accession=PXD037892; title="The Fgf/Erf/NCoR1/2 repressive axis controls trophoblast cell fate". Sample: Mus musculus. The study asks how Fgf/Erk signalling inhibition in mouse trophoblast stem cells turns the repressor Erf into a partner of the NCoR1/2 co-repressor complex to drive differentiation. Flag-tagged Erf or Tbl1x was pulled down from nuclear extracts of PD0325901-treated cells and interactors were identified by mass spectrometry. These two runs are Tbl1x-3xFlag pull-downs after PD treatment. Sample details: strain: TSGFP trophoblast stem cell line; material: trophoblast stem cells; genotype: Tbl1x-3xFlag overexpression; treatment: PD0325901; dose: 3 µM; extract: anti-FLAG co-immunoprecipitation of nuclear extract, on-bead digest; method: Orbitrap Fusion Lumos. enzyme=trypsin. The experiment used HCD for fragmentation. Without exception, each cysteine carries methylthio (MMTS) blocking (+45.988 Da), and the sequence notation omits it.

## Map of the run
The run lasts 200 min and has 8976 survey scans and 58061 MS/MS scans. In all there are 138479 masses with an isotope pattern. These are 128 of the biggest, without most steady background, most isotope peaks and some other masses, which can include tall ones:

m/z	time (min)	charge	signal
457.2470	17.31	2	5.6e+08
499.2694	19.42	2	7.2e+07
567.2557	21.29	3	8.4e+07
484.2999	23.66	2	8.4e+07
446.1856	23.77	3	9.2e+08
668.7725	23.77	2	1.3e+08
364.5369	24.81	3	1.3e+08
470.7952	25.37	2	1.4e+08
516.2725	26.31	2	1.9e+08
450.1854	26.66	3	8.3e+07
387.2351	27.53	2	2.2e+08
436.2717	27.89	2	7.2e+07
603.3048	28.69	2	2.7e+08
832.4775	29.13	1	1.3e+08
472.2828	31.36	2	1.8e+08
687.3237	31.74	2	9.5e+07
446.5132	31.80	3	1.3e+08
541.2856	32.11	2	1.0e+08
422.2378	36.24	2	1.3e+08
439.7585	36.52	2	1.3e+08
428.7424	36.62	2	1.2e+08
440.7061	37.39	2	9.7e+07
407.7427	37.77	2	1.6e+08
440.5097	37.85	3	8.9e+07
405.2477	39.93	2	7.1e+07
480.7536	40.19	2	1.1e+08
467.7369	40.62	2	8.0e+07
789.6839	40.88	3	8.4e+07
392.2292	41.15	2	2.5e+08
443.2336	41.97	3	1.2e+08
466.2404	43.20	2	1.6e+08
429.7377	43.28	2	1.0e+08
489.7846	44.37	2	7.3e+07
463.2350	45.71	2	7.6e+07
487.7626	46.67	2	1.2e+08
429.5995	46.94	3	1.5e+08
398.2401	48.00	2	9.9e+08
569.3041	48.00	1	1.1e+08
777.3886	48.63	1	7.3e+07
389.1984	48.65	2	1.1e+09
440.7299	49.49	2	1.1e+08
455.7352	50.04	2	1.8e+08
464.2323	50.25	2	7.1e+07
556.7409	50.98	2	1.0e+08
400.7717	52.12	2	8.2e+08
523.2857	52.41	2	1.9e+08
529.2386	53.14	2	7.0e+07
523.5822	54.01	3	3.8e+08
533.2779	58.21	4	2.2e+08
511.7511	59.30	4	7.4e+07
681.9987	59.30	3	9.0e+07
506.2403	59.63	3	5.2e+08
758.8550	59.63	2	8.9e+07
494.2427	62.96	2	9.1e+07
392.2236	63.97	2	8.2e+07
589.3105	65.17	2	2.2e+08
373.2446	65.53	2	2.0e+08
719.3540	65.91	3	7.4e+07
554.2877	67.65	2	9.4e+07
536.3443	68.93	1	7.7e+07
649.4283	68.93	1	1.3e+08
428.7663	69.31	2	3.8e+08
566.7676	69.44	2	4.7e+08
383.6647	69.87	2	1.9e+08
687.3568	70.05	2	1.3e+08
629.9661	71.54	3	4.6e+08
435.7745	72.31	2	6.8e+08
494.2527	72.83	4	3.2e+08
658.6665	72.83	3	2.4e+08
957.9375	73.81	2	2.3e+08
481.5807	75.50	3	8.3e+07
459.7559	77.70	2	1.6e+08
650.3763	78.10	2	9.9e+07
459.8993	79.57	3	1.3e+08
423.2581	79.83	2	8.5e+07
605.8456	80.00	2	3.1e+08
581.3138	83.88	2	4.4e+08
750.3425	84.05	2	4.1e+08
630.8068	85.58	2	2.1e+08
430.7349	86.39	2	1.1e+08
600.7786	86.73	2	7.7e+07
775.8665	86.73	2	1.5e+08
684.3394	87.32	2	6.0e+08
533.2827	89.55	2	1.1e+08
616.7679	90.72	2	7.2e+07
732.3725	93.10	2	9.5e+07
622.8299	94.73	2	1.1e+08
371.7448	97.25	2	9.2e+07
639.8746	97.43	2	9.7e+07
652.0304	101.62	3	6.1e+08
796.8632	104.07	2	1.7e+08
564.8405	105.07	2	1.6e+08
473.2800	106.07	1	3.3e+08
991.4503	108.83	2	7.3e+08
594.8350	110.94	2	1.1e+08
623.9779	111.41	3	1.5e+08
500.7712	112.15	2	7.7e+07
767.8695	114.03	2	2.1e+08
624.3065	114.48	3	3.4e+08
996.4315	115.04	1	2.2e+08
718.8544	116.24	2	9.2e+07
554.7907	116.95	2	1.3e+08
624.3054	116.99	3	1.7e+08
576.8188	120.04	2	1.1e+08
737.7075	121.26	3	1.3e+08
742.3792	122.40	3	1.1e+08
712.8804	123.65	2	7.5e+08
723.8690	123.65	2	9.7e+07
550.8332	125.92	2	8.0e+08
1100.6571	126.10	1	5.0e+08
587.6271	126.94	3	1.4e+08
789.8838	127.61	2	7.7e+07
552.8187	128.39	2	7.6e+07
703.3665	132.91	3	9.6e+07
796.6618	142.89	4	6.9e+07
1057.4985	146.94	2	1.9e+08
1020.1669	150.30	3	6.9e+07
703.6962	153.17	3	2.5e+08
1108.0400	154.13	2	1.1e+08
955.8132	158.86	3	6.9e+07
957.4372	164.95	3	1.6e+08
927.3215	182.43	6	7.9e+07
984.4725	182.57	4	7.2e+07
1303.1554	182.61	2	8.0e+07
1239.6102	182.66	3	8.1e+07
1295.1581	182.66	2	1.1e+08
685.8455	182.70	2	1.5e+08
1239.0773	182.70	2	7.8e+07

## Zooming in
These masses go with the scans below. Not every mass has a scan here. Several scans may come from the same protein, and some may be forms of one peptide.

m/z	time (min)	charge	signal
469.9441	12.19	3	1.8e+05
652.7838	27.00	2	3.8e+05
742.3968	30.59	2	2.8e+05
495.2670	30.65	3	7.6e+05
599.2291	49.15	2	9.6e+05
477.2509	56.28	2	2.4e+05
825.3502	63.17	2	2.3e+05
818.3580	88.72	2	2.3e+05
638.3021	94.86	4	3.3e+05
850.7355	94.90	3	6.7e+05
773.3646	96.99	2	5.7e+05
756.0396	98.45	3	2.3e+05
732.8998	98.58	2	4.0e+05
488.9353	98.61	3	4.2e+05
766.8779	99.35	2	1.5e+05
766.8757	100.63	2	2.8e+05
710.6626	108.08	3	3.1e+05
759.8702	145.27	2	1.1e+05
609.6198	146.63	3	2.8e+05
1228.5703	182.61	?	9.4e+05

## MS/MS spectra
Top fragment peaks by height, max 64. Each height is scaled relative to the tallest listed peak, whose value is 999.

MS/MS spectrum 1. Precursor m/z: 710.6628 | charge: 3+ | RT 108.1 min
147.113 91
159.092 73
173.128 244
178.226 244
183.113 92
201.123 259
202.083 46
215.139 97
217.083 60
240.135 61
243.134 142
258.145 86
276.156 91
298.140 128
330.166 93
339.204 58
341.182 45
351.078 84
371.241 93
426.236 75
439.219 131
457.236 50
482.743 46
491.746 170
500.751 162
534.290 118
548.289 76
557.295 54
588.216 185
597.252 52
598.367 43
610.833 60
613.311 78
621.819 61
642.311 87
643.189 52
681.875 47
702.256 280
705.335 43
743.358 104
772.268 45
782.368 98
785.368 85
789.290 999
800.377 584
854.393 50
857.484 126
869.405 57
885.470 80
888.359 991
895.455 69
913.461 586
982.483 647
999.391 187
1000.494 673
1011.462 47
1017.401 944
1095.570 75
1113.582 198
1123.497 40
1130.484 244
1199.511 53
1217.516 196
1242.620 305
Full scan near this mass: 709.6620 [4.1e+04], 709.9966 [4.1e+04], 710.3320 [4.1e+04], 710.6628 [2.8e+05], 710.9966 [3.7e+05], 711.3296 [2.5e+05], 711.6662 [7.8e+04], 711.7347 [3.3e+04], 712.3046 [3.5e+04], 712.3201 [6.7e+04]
Best candidate: KPAESETGLSLEVSNCYEK
Chance of being right: 99%
Could also be: none
Protein: RNA-binding protein 20 (Rbm20, Q3UQS8)
Fragment annotation: 147.113 y1 +K | 276.156 y2 +E | 439.219 y3 +Y | 588.216 y4 +C | 702.256 y5 +N | 789.290 y6 +S | 888.359 y7 +V | 1017.401 y8 +E | 1130.484 y9 +L | 1217.516 y10 +S | 426.236 b4 | 642.311 b6 +SE | 743.358 b7 +T | 800.377 b8 +G | 913.461 b9 +L | 457.236 b9 2+ | 1000.494 b10 +S | 500.751 b10 2+ | 1113.582 b11 +L | 557.295 b11 2+ | 1242.620 b12 +E | 621.819 b12 2+ | 258.145 y2-H2O | 772.268 y6-NH3 | 999.391 y8-H2O | 1199.511 y10-H2O | 782.368 b8-H2O | 895.455 b9-H2O | 982.483 b10-H2O | 491.746 b10-H2O 2+ | 1095.570 b11-H2O | 548.289 b11-H2O 2+ | 885.470 a9 | 173.128 internal-LS-CO | 183.113 internal-LS-H2O | 201.123 internal-LS | 202.083 internal-SN | 215.139 internal-LE-CO | 217.083 internal-ES | 243.134 internal-LE | 298.140 internal-PAE | 330.166 internal-SLE | 351.078 internal-SNC

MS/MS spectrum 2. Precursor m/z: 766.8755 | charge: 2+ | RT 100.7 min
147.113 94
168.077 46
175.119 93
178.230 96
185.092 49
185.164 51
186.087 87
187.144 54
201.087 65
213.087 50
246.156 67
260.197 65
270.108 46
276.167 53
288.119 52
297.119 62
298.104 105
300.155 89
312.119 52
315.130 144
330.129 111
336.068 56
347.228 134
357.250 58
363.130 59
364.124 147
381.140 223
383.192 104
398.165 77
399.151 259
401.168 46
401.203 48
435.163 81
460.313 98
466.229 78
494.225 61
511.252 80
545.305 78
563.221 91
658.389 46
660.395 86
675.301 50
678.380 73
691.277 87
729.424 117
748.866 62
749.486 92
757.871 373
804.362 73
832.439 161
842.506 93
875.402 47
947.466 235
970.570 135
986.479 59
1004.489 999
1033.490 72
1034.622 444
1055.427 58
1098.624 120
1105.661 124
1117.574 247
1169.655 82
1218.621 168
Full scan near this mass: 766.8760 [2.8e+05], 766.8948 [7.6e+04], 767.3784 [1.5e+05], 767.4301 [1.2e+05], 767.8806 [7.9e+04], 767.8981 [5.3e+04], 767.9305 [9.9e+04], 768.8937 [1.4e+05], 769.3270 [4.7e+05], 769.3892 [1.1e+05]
Best candidate: QGETLGN(+0.98)GDAELSLK
Chance of being right: 99%
Could also be: none
Protein: RNA-binding protein 20 (Rbm20, Q3UQS8)
Fragment annotation: 147.113 y1 +K | 260.197 y2 +L | 347.228 y3 +S | 460.313 y4 +L | 660.395 y6 +AE | 832.439 y8 +GD | 947.466 y9 +N(+0.98) | 1004.489 y10 +G | 1117.574 y11 +L | 1218.621 y12 +T | 186.087 b2 +QG | 315.130 b3 +E | 986.479 y10-H2O | 168.077 b2-H2O | 297.119 b3-H2O | 298.104 b3-NH3 | 398.165 b4-H2O | 399.151 b4-NH3 | 511.252 b5-H2O | 1055.427 b11-H2O | 757.871 precursor-H2O 2+ | 201.087 internal-AE | 270.108 internal-GET-H2O | 288.119 internal-GET | 401.203 internal-GETL

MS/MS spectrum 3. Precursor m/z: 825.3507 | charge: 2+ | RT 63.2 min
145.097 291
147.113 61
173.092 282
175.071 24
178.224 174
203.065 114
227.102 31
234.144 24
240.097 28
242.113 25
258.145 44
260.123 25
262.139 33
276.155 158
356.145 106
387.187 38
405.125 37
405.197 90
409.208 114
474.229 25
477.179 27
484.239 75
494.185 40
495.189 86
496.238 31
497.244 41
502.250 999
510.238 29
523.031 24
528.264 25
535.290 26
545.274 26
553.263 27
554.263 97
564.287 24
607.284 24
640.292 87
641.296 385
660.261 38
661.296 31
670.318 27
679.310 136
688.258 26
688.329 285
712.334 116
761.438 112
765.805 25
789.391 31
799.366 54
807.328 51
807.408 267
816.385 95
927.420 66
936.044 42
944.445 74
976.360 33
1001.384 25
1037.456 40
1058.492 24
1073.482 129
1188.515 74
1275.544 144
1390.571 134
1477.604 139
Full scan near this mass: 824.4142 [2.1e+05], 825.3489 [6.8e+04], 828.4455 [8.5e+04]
Best candidate: TASDSDEQQWPEEK
Chance of being right: 99%
Could also be: none
Protein: Sister chromatid cohesion protein PDS5 homolog B (Pds5b, Q4VA53)
Fragment annotation: 147.113 y1 +K | 276.155 y2 +E | 405.197 y3 +E | 502.250 y4 +P | 688.329 y5 +W | 816.385 y6 +Q | 944.445 y7 +Q | 1073.482 y8 +E | 1188.515 y9 +D | 1275.544 y10 +S | 1390.571 y11 +D | 1477.604 y12 +S | 173.092 b2 +TA | 260.123 b3 +S | 258.145 y2-H2O | 387.187 y3-H2O | 484.239 y4-H2O | 670.318 y5-H2O | 799.366 y6-NH3 | 927.420 y7-NH3 | 242.113 b3-H2O | 145.097 a2 | 175.071 internal-SD-CO | 203.065 internal-SD | 227.102 internal-PE | 356.145 internal-PEE | 405.125 internal-SDSD

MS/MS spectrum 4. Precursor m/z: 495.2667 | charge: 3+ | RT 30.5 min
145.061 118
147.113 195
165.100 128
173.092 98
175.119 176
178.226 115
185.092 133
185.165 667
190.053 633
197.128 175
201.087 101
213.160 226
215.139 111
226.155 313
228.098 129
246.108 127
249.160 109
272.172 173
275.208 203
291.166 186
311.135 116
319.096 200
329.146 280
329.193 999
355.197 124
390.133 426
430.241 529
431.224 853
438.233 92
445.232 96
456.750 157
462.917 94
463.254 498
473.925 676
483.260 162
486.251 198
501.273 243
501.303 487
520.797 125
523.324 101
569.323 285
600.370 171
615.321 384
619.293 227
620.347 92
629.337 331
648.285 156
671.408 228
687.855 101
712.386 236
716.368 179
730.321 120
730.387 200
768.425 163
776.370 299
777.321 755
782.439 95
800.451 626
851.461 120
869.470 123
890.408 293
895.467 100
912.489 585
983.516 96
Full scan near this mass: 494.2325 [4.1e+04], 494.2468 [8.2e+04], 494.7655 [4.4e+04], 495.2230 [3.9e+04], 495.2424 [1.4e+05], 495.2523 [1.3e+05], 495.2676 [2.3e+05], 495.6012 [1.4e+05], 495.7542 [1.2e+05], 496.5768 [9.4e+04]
Best candidate: SGTTPKPVTNATPGR
Chance of being right: 99%
Could also be: none
Protein: Cell division cycle 5-like protein (Cdc5l, Q6A068)
Fragment annotation: 175.119 y1 +R | 329.193 y3 +PG | 165.100 y3 2+ | 430.241 y4 +T | 501.273 y5 +A | 615.321 y6 +N | 716.368 y7 +T | 912.489 y9 +PV | 456.750 y9 2+ | 520.797 y10 2+ +K | 569.323 y11 2+ +P | 145.061 b2 +SG | 246.108 b3 +T | 768.425 b8 | 869.470 b9 +T | 983.516 b10 +N | 895.467 y9-NH3 | 228.098 b3-H2O | 329.146 b4-H2O | 851.461 b9-H2O | 523.324 internal-PKPVT

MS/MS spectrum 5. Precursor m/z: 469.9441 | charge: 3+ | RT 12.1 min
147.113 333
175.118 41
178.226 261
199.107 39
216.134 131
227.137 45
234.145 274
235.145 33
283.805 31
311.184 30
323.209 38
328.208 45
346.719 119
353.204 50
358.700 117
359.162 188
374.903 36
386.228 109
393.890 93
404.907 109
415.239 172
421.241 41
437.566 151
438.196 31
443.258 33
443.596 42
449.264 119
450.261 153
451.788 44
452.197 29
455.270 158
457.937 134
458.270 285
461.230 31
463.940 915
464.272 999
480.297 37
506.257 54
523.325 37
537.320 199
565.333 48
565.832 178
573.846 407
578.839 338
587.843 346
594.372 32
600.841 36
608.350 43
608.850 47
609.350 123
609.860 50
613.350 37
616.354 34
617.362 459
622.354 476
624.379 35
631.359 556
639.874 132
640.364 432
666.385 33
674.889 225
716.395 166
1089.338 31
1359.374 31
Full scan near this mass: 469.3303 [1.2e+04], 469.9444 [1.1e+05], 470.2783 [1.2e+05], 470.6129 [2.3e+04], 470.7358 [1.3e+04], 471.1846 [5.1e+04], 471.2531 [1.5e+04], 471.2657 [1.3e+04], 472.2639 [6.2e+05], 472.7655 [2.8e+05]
Best candidate: RGRPPKPLGGGTSK
Chance of being right: 90%
Could also be: none
Protein: Sister chromatid cohesion protein PDS5 homolog B (Pds5b, Q4VA53)
Fragment annotation: 147.113 y1 +K | 234.145 y2 +S | 506.257 y6 | 716.395 y8 +PL | 358.700 y8 2+ | 346.719 b6 2+ | 451.788 b8 2+ +PL | 480.297 b9 2+ +G | 537.320 b11 2+ +GG | 587.843 b12 2+ +T | 631.359 b13 2+ +S | 216.134 y2-H2O | 617.362 y13-H2O 2+ | 353.204 b3-NH3 | 450.261 b4-NH3 | 578.839 b12-H2O 2+ | 622.354 b13-H2O 2+ | 463.940 precursor-H2O 3+ | 464.272 precursor-NH3 3+ | 311.184 internal-GRP | 323.209 internal-PPK

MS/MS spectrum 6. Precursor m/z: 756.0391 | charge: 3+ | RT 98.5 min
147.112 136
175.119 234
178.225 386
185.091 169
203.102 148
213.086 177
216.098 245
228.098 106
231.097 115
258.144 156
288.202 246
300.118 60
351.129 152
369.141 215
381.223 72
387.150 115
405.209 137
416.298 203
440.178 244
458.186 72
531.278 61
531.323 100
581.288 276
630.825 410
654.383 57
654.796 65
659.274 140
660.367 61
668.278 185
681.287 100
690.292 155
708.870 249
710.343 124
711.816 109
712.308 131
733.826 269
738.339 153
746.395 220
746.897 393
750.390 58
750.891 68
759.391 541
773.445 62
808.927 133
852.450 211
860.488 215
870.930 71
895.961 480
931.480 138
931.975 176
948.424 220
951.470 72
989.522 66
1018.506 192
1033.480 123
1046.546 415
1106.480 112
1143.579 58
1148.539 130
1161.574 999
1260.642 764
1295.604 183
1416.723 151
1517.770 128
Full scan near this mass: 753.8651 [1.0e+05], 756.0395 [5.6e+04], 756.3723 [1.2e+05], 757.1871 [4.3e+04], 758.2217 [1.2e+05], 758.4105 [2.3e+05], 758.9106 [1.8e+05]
Best candidate: ETSSASSVTGVVN(+0.98)GESLEDIRK
Chance of being right: 99%
Could also be: none
Protein: Protein HIRA (Hira, Q61666)
Fragment annotation: 147.112 y1 +K | 416.298 y3 +IR | 531.323 y4 +D | 660.367 y5 +E | 773.445 y6 +L | 860.488 y7 +S | 989.522 y8 +E | 1046.546 y9 +G | 1161.574 y10 +N(+0.98) | 581.288 y10 2+ | 1260.642 y11 +V | 630.825 y11 2+ | 1416.723 y13 +GV | 708.870 y13 2+ | 1517.770 y14 +T | 759.391 y14 2+ | 808.927 y15 2+ +V | 852.450 y16 2+ +S | 895.961 y17 2+ +S | 931.480 y18 2+ +A | 1018.506 y20 2+ +SS | 231.097 b2 +ET | 750.390 y14-H2O 2+ | 213.086 b2-H2O | 300.118 b3-H2O | 387.150 b4-H2O | 458.186 b5-H2O | 203.102 a2 | 258.144 internal-VTG | 750.891 y14-H2O 2+ isotope | 931.975 y18 2+ isotope

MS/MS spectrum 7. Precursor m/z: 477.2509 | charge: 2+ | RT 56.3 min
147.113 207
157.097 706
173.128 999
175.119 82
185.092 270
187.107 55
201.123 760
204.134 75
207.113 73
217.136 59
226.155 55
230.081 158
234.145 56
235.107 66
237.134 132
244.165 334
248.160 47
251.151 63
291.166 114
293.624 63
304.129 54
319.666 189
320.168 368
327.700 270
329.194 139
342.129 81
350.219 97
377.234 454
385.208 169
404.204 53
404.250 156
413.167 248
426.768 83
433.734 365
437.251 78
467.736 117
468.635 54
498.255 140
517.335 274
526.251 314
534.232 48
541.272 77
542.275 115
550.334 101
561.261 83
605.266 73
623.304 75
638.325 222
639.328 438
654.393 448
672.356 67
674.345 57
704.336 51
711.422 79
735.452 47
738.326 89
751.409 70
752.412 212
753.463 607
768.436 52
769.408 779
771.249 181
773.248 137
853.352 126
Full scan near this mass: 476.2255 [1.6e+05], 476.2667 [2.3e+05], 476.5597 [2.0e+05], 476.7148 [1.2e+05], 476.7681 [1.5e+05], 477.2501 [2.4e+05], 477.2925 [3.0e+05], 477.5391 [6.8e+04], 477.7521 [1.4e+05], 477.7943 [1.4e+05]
Best candidate: SPPEDAIPK
Chance of being right: 99%
Could also be: none
Protein: Regulator of chromosome condensation (Rcc1, Q8VE37)
Fragment annotation: 147.113 y1 +K | 244.165 y2 +P | 672.356 y6 | 769.408 y7 +P | 385.208 y7 2+ | 433.734 y8 2+ +P | 185.092 b2 +SP | 226.155 y2-H2O | 157.097 a2 | 342.129 internal-PED | 413.167 internal-PEDA | 526.251 internal-PEDAI | 623.304 internal-PPEDAI
Probably co-isolated: TVLPPDGPR (2+, m/z 476.27): 175.119 y1 | 201.123 b2 | 329.194 y3 | 541.272 y5 | 638.325 y6 | 751.409 y7

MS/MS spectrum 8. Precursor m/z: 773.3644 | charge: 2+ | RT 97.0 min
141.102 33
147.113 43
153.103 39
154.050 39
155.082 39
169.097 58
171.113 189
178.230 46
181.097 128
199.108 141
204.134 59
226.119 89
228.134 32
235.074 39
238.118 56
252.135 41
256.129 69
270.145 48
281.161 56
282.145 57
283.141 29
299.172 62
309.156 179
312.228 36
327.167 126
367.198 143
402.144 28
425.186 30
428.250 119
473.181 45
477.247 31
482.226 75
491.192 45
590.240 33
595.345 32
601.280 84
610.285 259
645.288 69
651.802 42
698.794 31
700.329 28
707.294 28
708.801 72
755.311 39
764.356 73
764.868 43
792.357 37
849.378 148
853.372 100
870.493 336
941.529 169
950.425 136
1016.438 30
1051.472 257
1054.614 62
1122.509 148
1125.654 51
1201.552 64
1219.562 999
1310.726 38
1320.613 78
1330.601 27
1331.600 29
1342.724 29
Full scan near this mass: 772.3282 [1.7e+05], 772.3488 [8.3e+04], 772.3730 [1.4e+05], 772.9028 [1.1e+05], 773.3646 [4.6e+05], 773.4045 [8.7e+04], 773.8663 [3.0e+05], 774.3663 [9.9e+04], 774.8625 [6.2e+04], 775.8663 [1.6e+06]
Best candidate: AGPTPATTGFYDYGK
Chance of being right: 99%
Could also be: none
Protein: RNA-binding protein 20 (Rbm20, Q3UQS8)
Fragment annotation: 147.113 y1 +K | 204.134 y2 +G | 367.198 y3 +Y | 482.226 y4 +D | 645.288 y5 +Y | 792.357 y6 +F | 849.378 y7 +G | 950.425 y8 +T | 1051.472 y9 +T | 1122.509 y10 +A | 1219.562 y11 +P | 610.285 y11 2+ | 1320.613 y12 +T | 226.119 b3 +AGP | 327.167 b4 +T | 1201.552 y11-H2O | 601.280 y11-H2O 2+ | 651.802 y12-H2O 2+ | 700.329 y13-H2O 2+ | 309.156 b4-H2O | 477.247 b6-H2O | 299.172 a4 | 764.356 precursor-H2O 2+ | 141.102 internal-PA-CO | 155.082 internal-GP | 169.097 internal-PA | 171.113 internal-PT-CO | 181.097 internal-PT-H2O | 199.108 internal-PT | 238.118 internal-GPT-H2O | 252.135 internal-TPA-H2O | 256.129 internal-GPT | 270.145 internal-TPA

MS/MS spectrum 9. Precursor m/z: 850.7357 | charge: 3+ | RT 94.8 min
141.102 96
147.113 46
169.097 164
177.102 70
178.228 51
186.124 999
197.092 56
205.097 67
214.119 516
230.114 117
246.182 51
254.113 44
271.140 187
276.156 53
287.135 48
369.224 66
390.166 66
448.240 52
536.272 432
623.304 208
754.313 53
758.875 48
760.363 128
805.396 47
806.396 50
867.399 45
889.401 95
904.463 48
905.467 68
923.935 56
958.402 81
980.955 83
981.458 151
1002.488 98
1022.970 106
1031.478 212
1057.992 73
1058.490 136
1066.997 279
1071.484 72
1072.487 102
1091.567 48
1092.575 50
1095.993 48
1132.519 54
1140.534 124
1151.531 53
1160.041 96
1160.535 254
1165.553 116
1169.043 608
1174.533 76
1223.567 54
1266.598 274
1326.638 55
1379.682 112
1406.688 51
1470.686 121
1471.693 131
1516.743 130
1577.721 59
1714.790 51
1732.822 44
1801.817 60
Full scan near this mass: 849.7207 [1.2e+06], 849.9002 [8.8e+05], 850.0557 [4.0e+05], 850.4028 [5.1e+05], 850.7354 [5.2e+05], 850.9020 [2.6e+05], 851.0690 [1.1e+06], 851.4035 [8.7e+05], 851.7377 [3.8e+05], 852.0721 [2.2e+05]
Best candidate: NVGFATNNSEHITYLEHSPYEK
Chance of being right: 99%
Could also be: none
Protein: Cell division cycle 5-like protein (Cdc5l, Q6A068)
Fragment annotation: 147.113 y1 +K | 276.156 y2 +E | 536.272 y4 +PY | 623.304 y5 +S | 760.363 y6 +H | 889.401 y7 +E | 1002.488 y8 +L | 1165.553 y9 +Y | 1266.598 y10 +T | 1379.682 y11 +I | 1516.743 y12 +H | 758.875 y12 2+ | 1732.822 y14 +SE | 923.935 y15 2+ +N | 980.955 y16 2+ +N | 1031.478 y17 2+ +T | 1066.997 y18 2+ +A | 1140.534 y19 2+ +F | 1169.043 y20 2+ +G | 214.119 b2 +NV | 271.140 b3 +G | 1022.970 y17-NH3 2+ | 1057.992 y18-H2O 2+ | 1058.490 y18-NH3 2+ | 1160.041 y20-H2O 2+ | 1160.535 y20-NH3 2+ | 197.092 b2-NH3 | 254.113 b3-NH3 | 186.124 a2 | 177.102 internal-GF-CO | 205.097 internal-GF | 287.135 internal-ATN | 390.166 internal-PYE | 981.458 y16 2+ isotope

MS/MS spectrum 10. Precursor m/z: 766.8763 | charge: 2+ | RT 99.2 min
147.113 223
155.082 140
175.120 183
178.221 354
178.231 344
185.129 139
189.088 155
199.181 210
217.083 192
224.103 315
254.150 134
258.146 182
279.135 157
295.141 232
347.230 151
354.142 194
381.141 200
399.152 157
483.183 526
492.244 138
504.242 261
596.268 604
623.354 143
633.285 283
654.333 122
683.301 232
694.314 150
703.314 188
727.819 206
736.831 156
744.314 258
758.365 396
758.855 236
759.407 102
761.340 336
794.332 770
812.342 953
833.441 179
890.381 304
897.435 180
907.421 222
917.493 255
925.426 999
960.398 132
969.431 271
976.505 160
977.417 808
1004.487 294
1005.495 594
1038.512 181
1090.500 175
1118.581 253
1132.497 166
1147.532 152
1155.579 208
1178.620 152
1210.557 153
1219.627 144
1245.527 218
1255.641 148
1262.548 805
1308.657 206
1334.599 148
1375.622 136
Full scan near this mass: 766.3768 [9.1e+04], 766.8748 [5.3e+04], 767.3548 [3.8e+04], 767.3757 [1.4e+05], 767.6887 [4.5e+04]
Best candidate: no confident match

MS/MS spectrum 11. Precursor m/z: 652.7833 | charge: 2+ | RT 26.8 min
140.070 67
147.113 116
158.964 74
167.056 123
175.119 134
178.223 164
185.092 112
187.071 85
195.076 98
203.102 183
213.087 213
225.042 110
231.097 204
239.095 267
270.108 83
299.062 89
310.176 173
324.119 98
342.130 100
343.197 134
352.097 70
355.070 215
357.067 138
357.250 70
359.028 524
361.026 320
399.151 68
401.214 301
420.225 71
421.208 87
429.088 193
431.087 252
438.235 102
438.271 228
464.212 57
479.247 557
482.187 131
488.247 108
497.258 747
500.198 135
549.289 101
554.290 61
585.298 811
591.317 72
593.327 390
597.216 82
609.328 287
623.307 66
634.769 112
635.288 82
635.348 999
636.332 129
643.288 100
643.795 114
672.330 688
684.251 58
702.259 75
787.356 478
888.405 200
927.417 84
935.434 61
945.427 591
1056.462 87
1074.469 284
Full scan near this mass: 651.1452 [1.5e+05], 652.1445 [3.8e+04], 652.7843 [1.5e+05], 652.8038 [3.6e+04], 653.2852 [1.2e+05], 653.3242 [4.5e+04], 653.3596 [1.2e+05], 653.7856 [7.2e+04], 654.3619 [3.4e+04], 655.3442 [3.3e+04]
Best candidate: ETEGTDSPSPER
Chance of being right: 99%
Could also be: none
Protein: RNA-binding protein 20 (Rbm20, Q3UQS8)
Fragment annotation: 175.119 y1 +R | 401.214 y3 +PE | 488.247 y4 +S | 585.298 y5 +P | 672.330 y6 +S | 787.356 y7 +D | 888.405 y8 +T | 945.427 y9 +G | 1074.469 y10 +E | 231.097 b2 +ET | 927.417 y9-H2O | 464.212 y9-H2O 2+ | 1056.462 y10-H2O | 213.087 b2-H2O | 342.130 b3-H2O | 399.151 b4-H2O | 500.198 b5-H2O | 702.259 b7-H2O | 203.102 a2

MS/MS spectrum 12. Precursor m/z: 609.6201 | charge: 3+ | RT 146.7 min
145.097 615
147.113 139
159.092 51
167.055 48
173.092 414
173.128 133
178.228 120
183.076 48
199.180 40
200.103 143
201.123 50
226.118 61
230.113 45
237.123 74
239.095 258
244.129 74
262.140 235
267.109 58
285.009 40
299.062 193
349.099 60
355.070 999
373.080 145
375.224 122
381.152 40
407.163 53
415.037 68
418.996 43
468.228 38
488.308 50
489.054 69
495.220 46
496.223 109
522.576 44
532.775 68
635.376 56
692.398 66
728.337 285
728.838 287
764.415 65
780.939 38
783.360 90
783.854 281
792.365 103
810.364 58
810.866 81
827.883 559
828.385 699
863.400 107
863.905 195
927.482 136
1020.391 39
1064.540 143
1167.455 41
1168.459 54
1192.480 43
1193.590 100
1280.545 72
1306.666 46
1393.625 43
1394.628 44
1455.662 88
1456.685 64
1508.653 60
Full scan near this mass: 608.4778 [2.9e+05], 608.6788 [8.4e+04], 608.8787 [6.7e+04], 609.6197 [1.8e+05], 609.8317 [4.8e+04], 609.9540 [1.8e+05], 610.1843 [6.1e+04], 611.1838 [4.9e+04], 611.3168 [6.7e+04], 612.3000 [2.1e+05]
Best candidate: TAAQCLEHYEFLLDK
Chance of being right: 99%
Could also be: none
Protein: Cell division cycle 5-like protein (Cdc5l, Q6A068)
Fragment annotation: 147.113 y1 +K | 262.140 y2 +D | 375.224 y3 +L | 488.308 y4 +L | 635.376 y5 +F | 764.415 y6 +E | 927.482 y7 +Y | 1064.540 y8 +H | 532.775 y8 2+ | 1193.590 y9 +E | 1306.666 y10 +L | 1455.662 y11 +C | 728.337 y11 2+ | 792.365 y12 2+ +Q | 827.883 y13 2+ +A | 863.400 y14 2+ +A | 173.092 b2 +TA | 244.129 b3 +A | 1192.480 b10 | 783.360 b13 2+ +FLL | 783.854 y12-NH3 2+ | 226.118 b3-H2O | 145.097 a2 | 200.103 internal-AQ | 267.109 internal-EH | 349.099 internal-AQC | 728.838 y11 2+ isotope | 828.385 y13 2+ isotope | 863.905 y14 2+ isotope

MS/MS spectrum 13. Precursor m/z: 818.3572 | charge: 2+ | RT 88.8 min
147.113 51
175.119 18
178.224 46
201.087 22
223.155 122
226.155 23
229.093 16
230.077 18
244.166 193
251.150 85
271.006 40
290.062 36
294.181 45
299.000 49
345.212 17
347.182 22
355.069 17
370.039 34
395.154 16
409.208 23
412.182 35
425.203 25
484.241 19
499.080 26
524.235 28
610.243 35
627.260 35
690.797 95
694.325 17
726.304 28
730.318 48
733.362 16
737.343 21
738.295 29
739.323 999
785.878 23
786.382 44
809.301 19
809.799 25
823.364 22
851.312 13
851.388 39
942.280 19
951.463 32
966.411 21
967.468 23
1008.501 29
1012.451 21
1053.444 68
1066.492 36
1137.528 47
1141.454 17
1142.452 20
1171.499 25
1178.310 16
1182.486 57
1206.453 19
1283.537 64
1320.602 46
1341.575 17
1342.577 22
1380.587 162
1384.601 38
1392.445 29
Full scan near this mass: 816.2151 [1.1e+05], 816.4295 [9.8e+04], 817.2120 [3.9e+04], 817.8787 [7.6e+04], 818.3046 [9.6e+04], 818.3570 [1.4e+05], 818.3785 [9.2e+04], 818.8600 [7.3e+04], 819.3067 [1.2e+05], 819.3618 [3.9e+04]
Best candidate: ASPPTESDLQSQACR
Chance of being right: 99%
Could also be: none
Protein: RNA-binding protein 20 (Rbm20, Q3UQS8)
Fragment annotation: 175.119 y1 +R | 395.154 y3 +AC | 610.243 y5 +SQ | 738.295 y6 +Q | 851.388 y7 +L | 966.411 y8 +D | 1053.444 y9 +S | 1182.486 y10 +E | 1283.537 y11 +T | 1380.587 y12 +P | 690.797 y12 2+ | 739.323 y13 2+ +P | 730.318 y13-H2O 2+ | 425.203 internal-PPTE | 627.260 internal-PPTESD
Probably co-isolated: HINM(+15.99)DGTINVDDFK (2+, m/z 817.88): 147.113 y1 | 251.150 b2 | 294.181 y2 | 409.208 y3 | 524.235 y4 | 737.343 y6 | 1008.501 y9 | 1012.451 b9 | 1341.575 b12 | 1384.601 y12

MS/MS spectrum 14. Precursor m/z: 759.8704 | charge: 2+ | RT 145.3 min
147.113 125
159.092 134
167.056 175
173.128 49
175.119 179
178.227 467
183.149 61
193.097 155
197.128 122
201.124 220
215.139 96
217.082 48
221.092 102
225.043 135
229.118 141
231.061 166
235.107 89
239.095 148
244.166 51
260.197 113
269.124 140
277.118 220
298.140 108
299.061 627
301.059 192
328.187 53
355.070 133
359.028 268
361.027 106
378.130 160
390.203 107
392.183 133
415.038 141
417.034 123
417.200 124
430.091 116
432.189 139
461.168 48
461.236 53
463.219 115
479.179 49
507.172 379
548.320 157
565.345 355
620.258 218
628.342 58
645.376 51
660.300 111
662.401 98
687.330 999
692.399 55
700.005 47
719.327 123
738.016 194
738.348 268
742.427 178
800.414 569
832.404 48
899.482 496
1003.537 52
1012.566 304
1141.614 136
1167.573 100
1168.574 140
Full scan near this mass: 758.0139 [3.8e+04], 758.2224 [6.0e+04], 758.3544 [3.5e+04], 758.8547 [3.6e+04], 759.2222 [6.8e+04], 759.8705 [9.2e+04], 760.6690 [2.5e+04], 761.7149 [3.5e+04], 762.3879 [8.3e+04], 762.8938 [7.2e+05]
Best candidate: N(+0.98)DFEIVLPENAEK
Chance of being right: 98%
Could also be: none
Protein: Cell division cycle 5-like protein (Cdc5l, Q6A068)
Fragment annotation: 147.113 y1 +K | 461.236 y4 +NAE | 687.330 y6 +PE | 800.414 y7 +L | 899.482 y8 +V | 1012.566 y9 +I | 1141.614 y10 +E | 231.061 b2 +N(+0.98)D | 378.130 b3 +F | 507.172 b4 +E | 620.258 b5 +I | 719.327 b6 +V | 832.404 b7 +L | 479.179 a4 | 390.203 internal-FEI

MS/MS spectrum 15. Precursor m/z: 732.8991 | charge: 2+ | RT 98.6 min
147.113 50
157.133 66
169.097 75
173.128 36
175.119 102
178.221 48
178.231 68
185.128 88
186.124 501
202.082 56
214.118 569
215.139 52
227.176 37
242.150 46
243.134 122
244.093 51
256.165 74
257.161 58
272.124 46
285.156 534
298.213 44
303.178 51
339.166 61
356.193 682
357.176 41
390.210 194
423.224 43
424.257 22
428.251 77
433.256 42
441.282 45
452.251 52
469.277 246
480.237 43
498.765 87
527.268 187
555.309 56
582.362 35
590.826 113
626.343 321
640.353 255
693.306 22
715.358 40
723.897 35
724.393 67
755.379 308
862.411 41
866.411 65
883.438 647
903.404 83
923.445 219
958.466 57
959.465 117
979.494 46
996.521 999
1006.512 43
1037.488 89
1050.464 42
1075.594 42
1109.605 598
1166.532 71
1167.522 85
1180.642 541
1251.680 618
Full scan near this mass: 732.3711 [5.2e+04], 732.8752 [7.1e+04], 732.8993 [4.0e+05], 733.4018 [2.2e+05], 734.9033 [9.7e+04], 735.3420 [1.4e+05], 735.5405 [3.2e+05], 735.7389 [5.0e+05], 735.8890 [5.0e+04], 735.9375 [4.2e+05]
Best candidate: NVAAIIQDIHSQR
Chance of being right: 99%
Could also be: none
Protein: RNA-binding protein 20 (Rbm20, Q3UQS8)
Fragment annotation: 175.119 y1 +R | 303.178 y2 +Q | 390.210 y3 +S | 527.268 y4 +H | 640.353 y5 +I | 755.379 y6 +D | 883.438 y7 +Q | 996.521 y8 +I | 498.765 y8 2+ | 1109.605 y9 +I | 555.309 y9 2+ | 1180.642 y10 +A | 590.826 y10 2+ | 1251.680 y11 +A | 626.343 y11 2+ | 214.118 b2 +NV | 285.156 b3 +A | 356.193 b4 +A | 469.277 b5 +I | 582.362 b6 +I | 1075.594 b10 | 866.411 y7-NH3 | 979.494 y8-NH3 | 339.166 b4-NH3 | 452.251 b5-NH3 | 186.124 a2 | 257.161 a3 | 441.282 a5 | 723.897 precursor-H2O 2+ | 724.393 precursor-NH3 2+ | 157.133 internal-AI-CO | 185.128 internal-AI | 227.176 internal-II | 242.150 internal-IQ | 244.093 internal-QD | 256.165 internal-AAI | 298.213 internal-AII | 357.176 internal-IQD

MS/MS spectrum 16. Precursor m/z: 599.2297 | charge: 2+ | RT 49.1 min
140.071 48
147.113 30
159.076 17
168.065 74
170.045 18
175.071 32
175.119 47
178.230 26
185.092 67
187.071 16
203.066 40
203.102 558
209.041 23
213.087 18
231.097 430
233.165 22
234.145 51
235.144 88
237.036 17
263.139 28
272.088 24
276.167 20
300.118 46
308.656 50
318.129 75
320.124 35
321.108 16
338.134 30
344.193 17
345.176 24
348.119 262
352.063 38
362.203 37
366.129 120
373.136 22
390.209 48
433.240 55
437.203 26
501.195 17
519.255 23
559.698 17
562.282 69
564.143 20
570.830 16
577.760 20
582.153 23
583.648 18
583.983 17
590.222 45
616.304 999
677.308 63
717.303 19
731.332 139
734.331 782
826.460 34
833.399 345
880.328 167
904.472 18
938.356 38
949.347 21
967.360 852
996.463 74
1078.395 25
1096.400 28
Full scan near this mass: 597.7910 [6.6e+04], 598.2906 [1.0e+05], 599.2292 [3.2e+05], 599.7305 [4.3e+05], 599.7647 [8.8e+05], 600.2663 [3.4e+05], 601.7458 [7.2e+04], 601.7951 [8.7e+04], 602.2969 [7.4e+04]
Best candidate: TESCDPENTR
Chance of being right: 99%
Could also be: none
Protein: RNA-binding protein 20 (Rbm20, Q3UQS8)
Fragment annotation: 175.119 y1 +R | 276.167 y2 +T | 390.209 y3 +N | 519.255 y4 +E | 616.304 y5 +P | 308.656 y5 2+ | 731.332 y6 +D | 880.328 y7 +C | 967.360 y8 +S | 1096.400 y9 +E | 231.097 b2 +TE | 318.129 b3 +S | 582.153 b5 +CD | 949.347 y8-H2O | 1078.395 y9-H2O | 213.087 b2-H2O | 300.118 b3-H2O | 564.143 b5-H2O | 203.102 a2 | 590.222 precursor-H2O 2+ | 209.041 internal-SC-CO | 237.036 internal-SC | 352.063 internal-SCD

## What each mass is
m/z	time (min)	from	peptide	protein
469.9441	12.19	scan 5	RGRPPKPLGGGTSK	Pds5b
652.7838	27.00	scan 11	ETEGTDSPSPER	Rbm20
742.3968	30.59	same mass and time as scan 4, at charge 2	SGTTPKPVTNATPGR	Cdc5l
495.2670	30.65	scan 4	SGTTPKPVTNATPGR	Cdc5l
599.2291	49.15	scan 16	TESCDPENTR	Rbm20
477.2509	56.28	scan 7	SPPEDAIPK	Rcc1
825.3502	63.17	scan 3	TASDSDEQQWPEEK	Pds5b
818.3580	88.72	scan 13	ASPPTESDLQSQACR	Rbm20
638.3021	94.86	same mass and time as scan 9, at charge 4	NVGFATNNSEHITYLEHSPYEK	Cdc5l
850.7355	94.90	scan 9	NVGFATNNSEHITYLEHSPYEK	Cdc5l
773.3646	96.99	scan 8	AGPTPATTGFYDYGK	Rbm20
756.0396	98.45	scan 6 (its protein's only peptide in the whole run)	ETSSASSVTGVVN(+0.98)GESLEDIRK	Hira (rests on one peptide)
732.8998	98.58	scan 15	NVAAIIQDIHSQR	Rbm20
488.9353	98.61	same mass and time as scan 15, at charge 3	NVAAIIQDIHSQR	Rbm20
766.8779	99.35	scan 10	unassigned	-
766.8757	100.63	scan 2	QGETLGN(+0.98)GDAELSLK	Rbm20
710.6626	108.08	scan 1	KPAESETGLSLEVSNCYEK	Rbm20
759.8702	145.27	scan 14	N(+0.98)DFEIVLPENAEK	Cdc5l
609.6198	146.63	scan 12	TAAQCLEHYEFLLDK	Cdc5l
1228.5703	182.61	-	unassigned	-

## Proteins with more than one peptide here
- Scans 1, 2, 8, 11, 13, 15 and 16: 7 peptides of RNA-binding protein 20 (Rbm20, Q3UQS8). These scans cover residues 217-231, 607-619, 853-862, 943-957, 987-1005, 1064-1078 and 1176-1187 of its 1199 residues.
- Scans 3 and 5: 2 peptides of Sister chromatid cohesion protein PDS5 homolog B (Pds5b, Q4VA53). These scans cover residues 1253-1266 and 1288-1301 of its 1446 residues.
- Scans 4, 9, 12 and 14: 4 peptides of Cell division cycle 5-like protein (Cdc5l, Q6A068). These scans cover residues 92-106, 427-441, 488-500 and 602-623 of its 802 residues.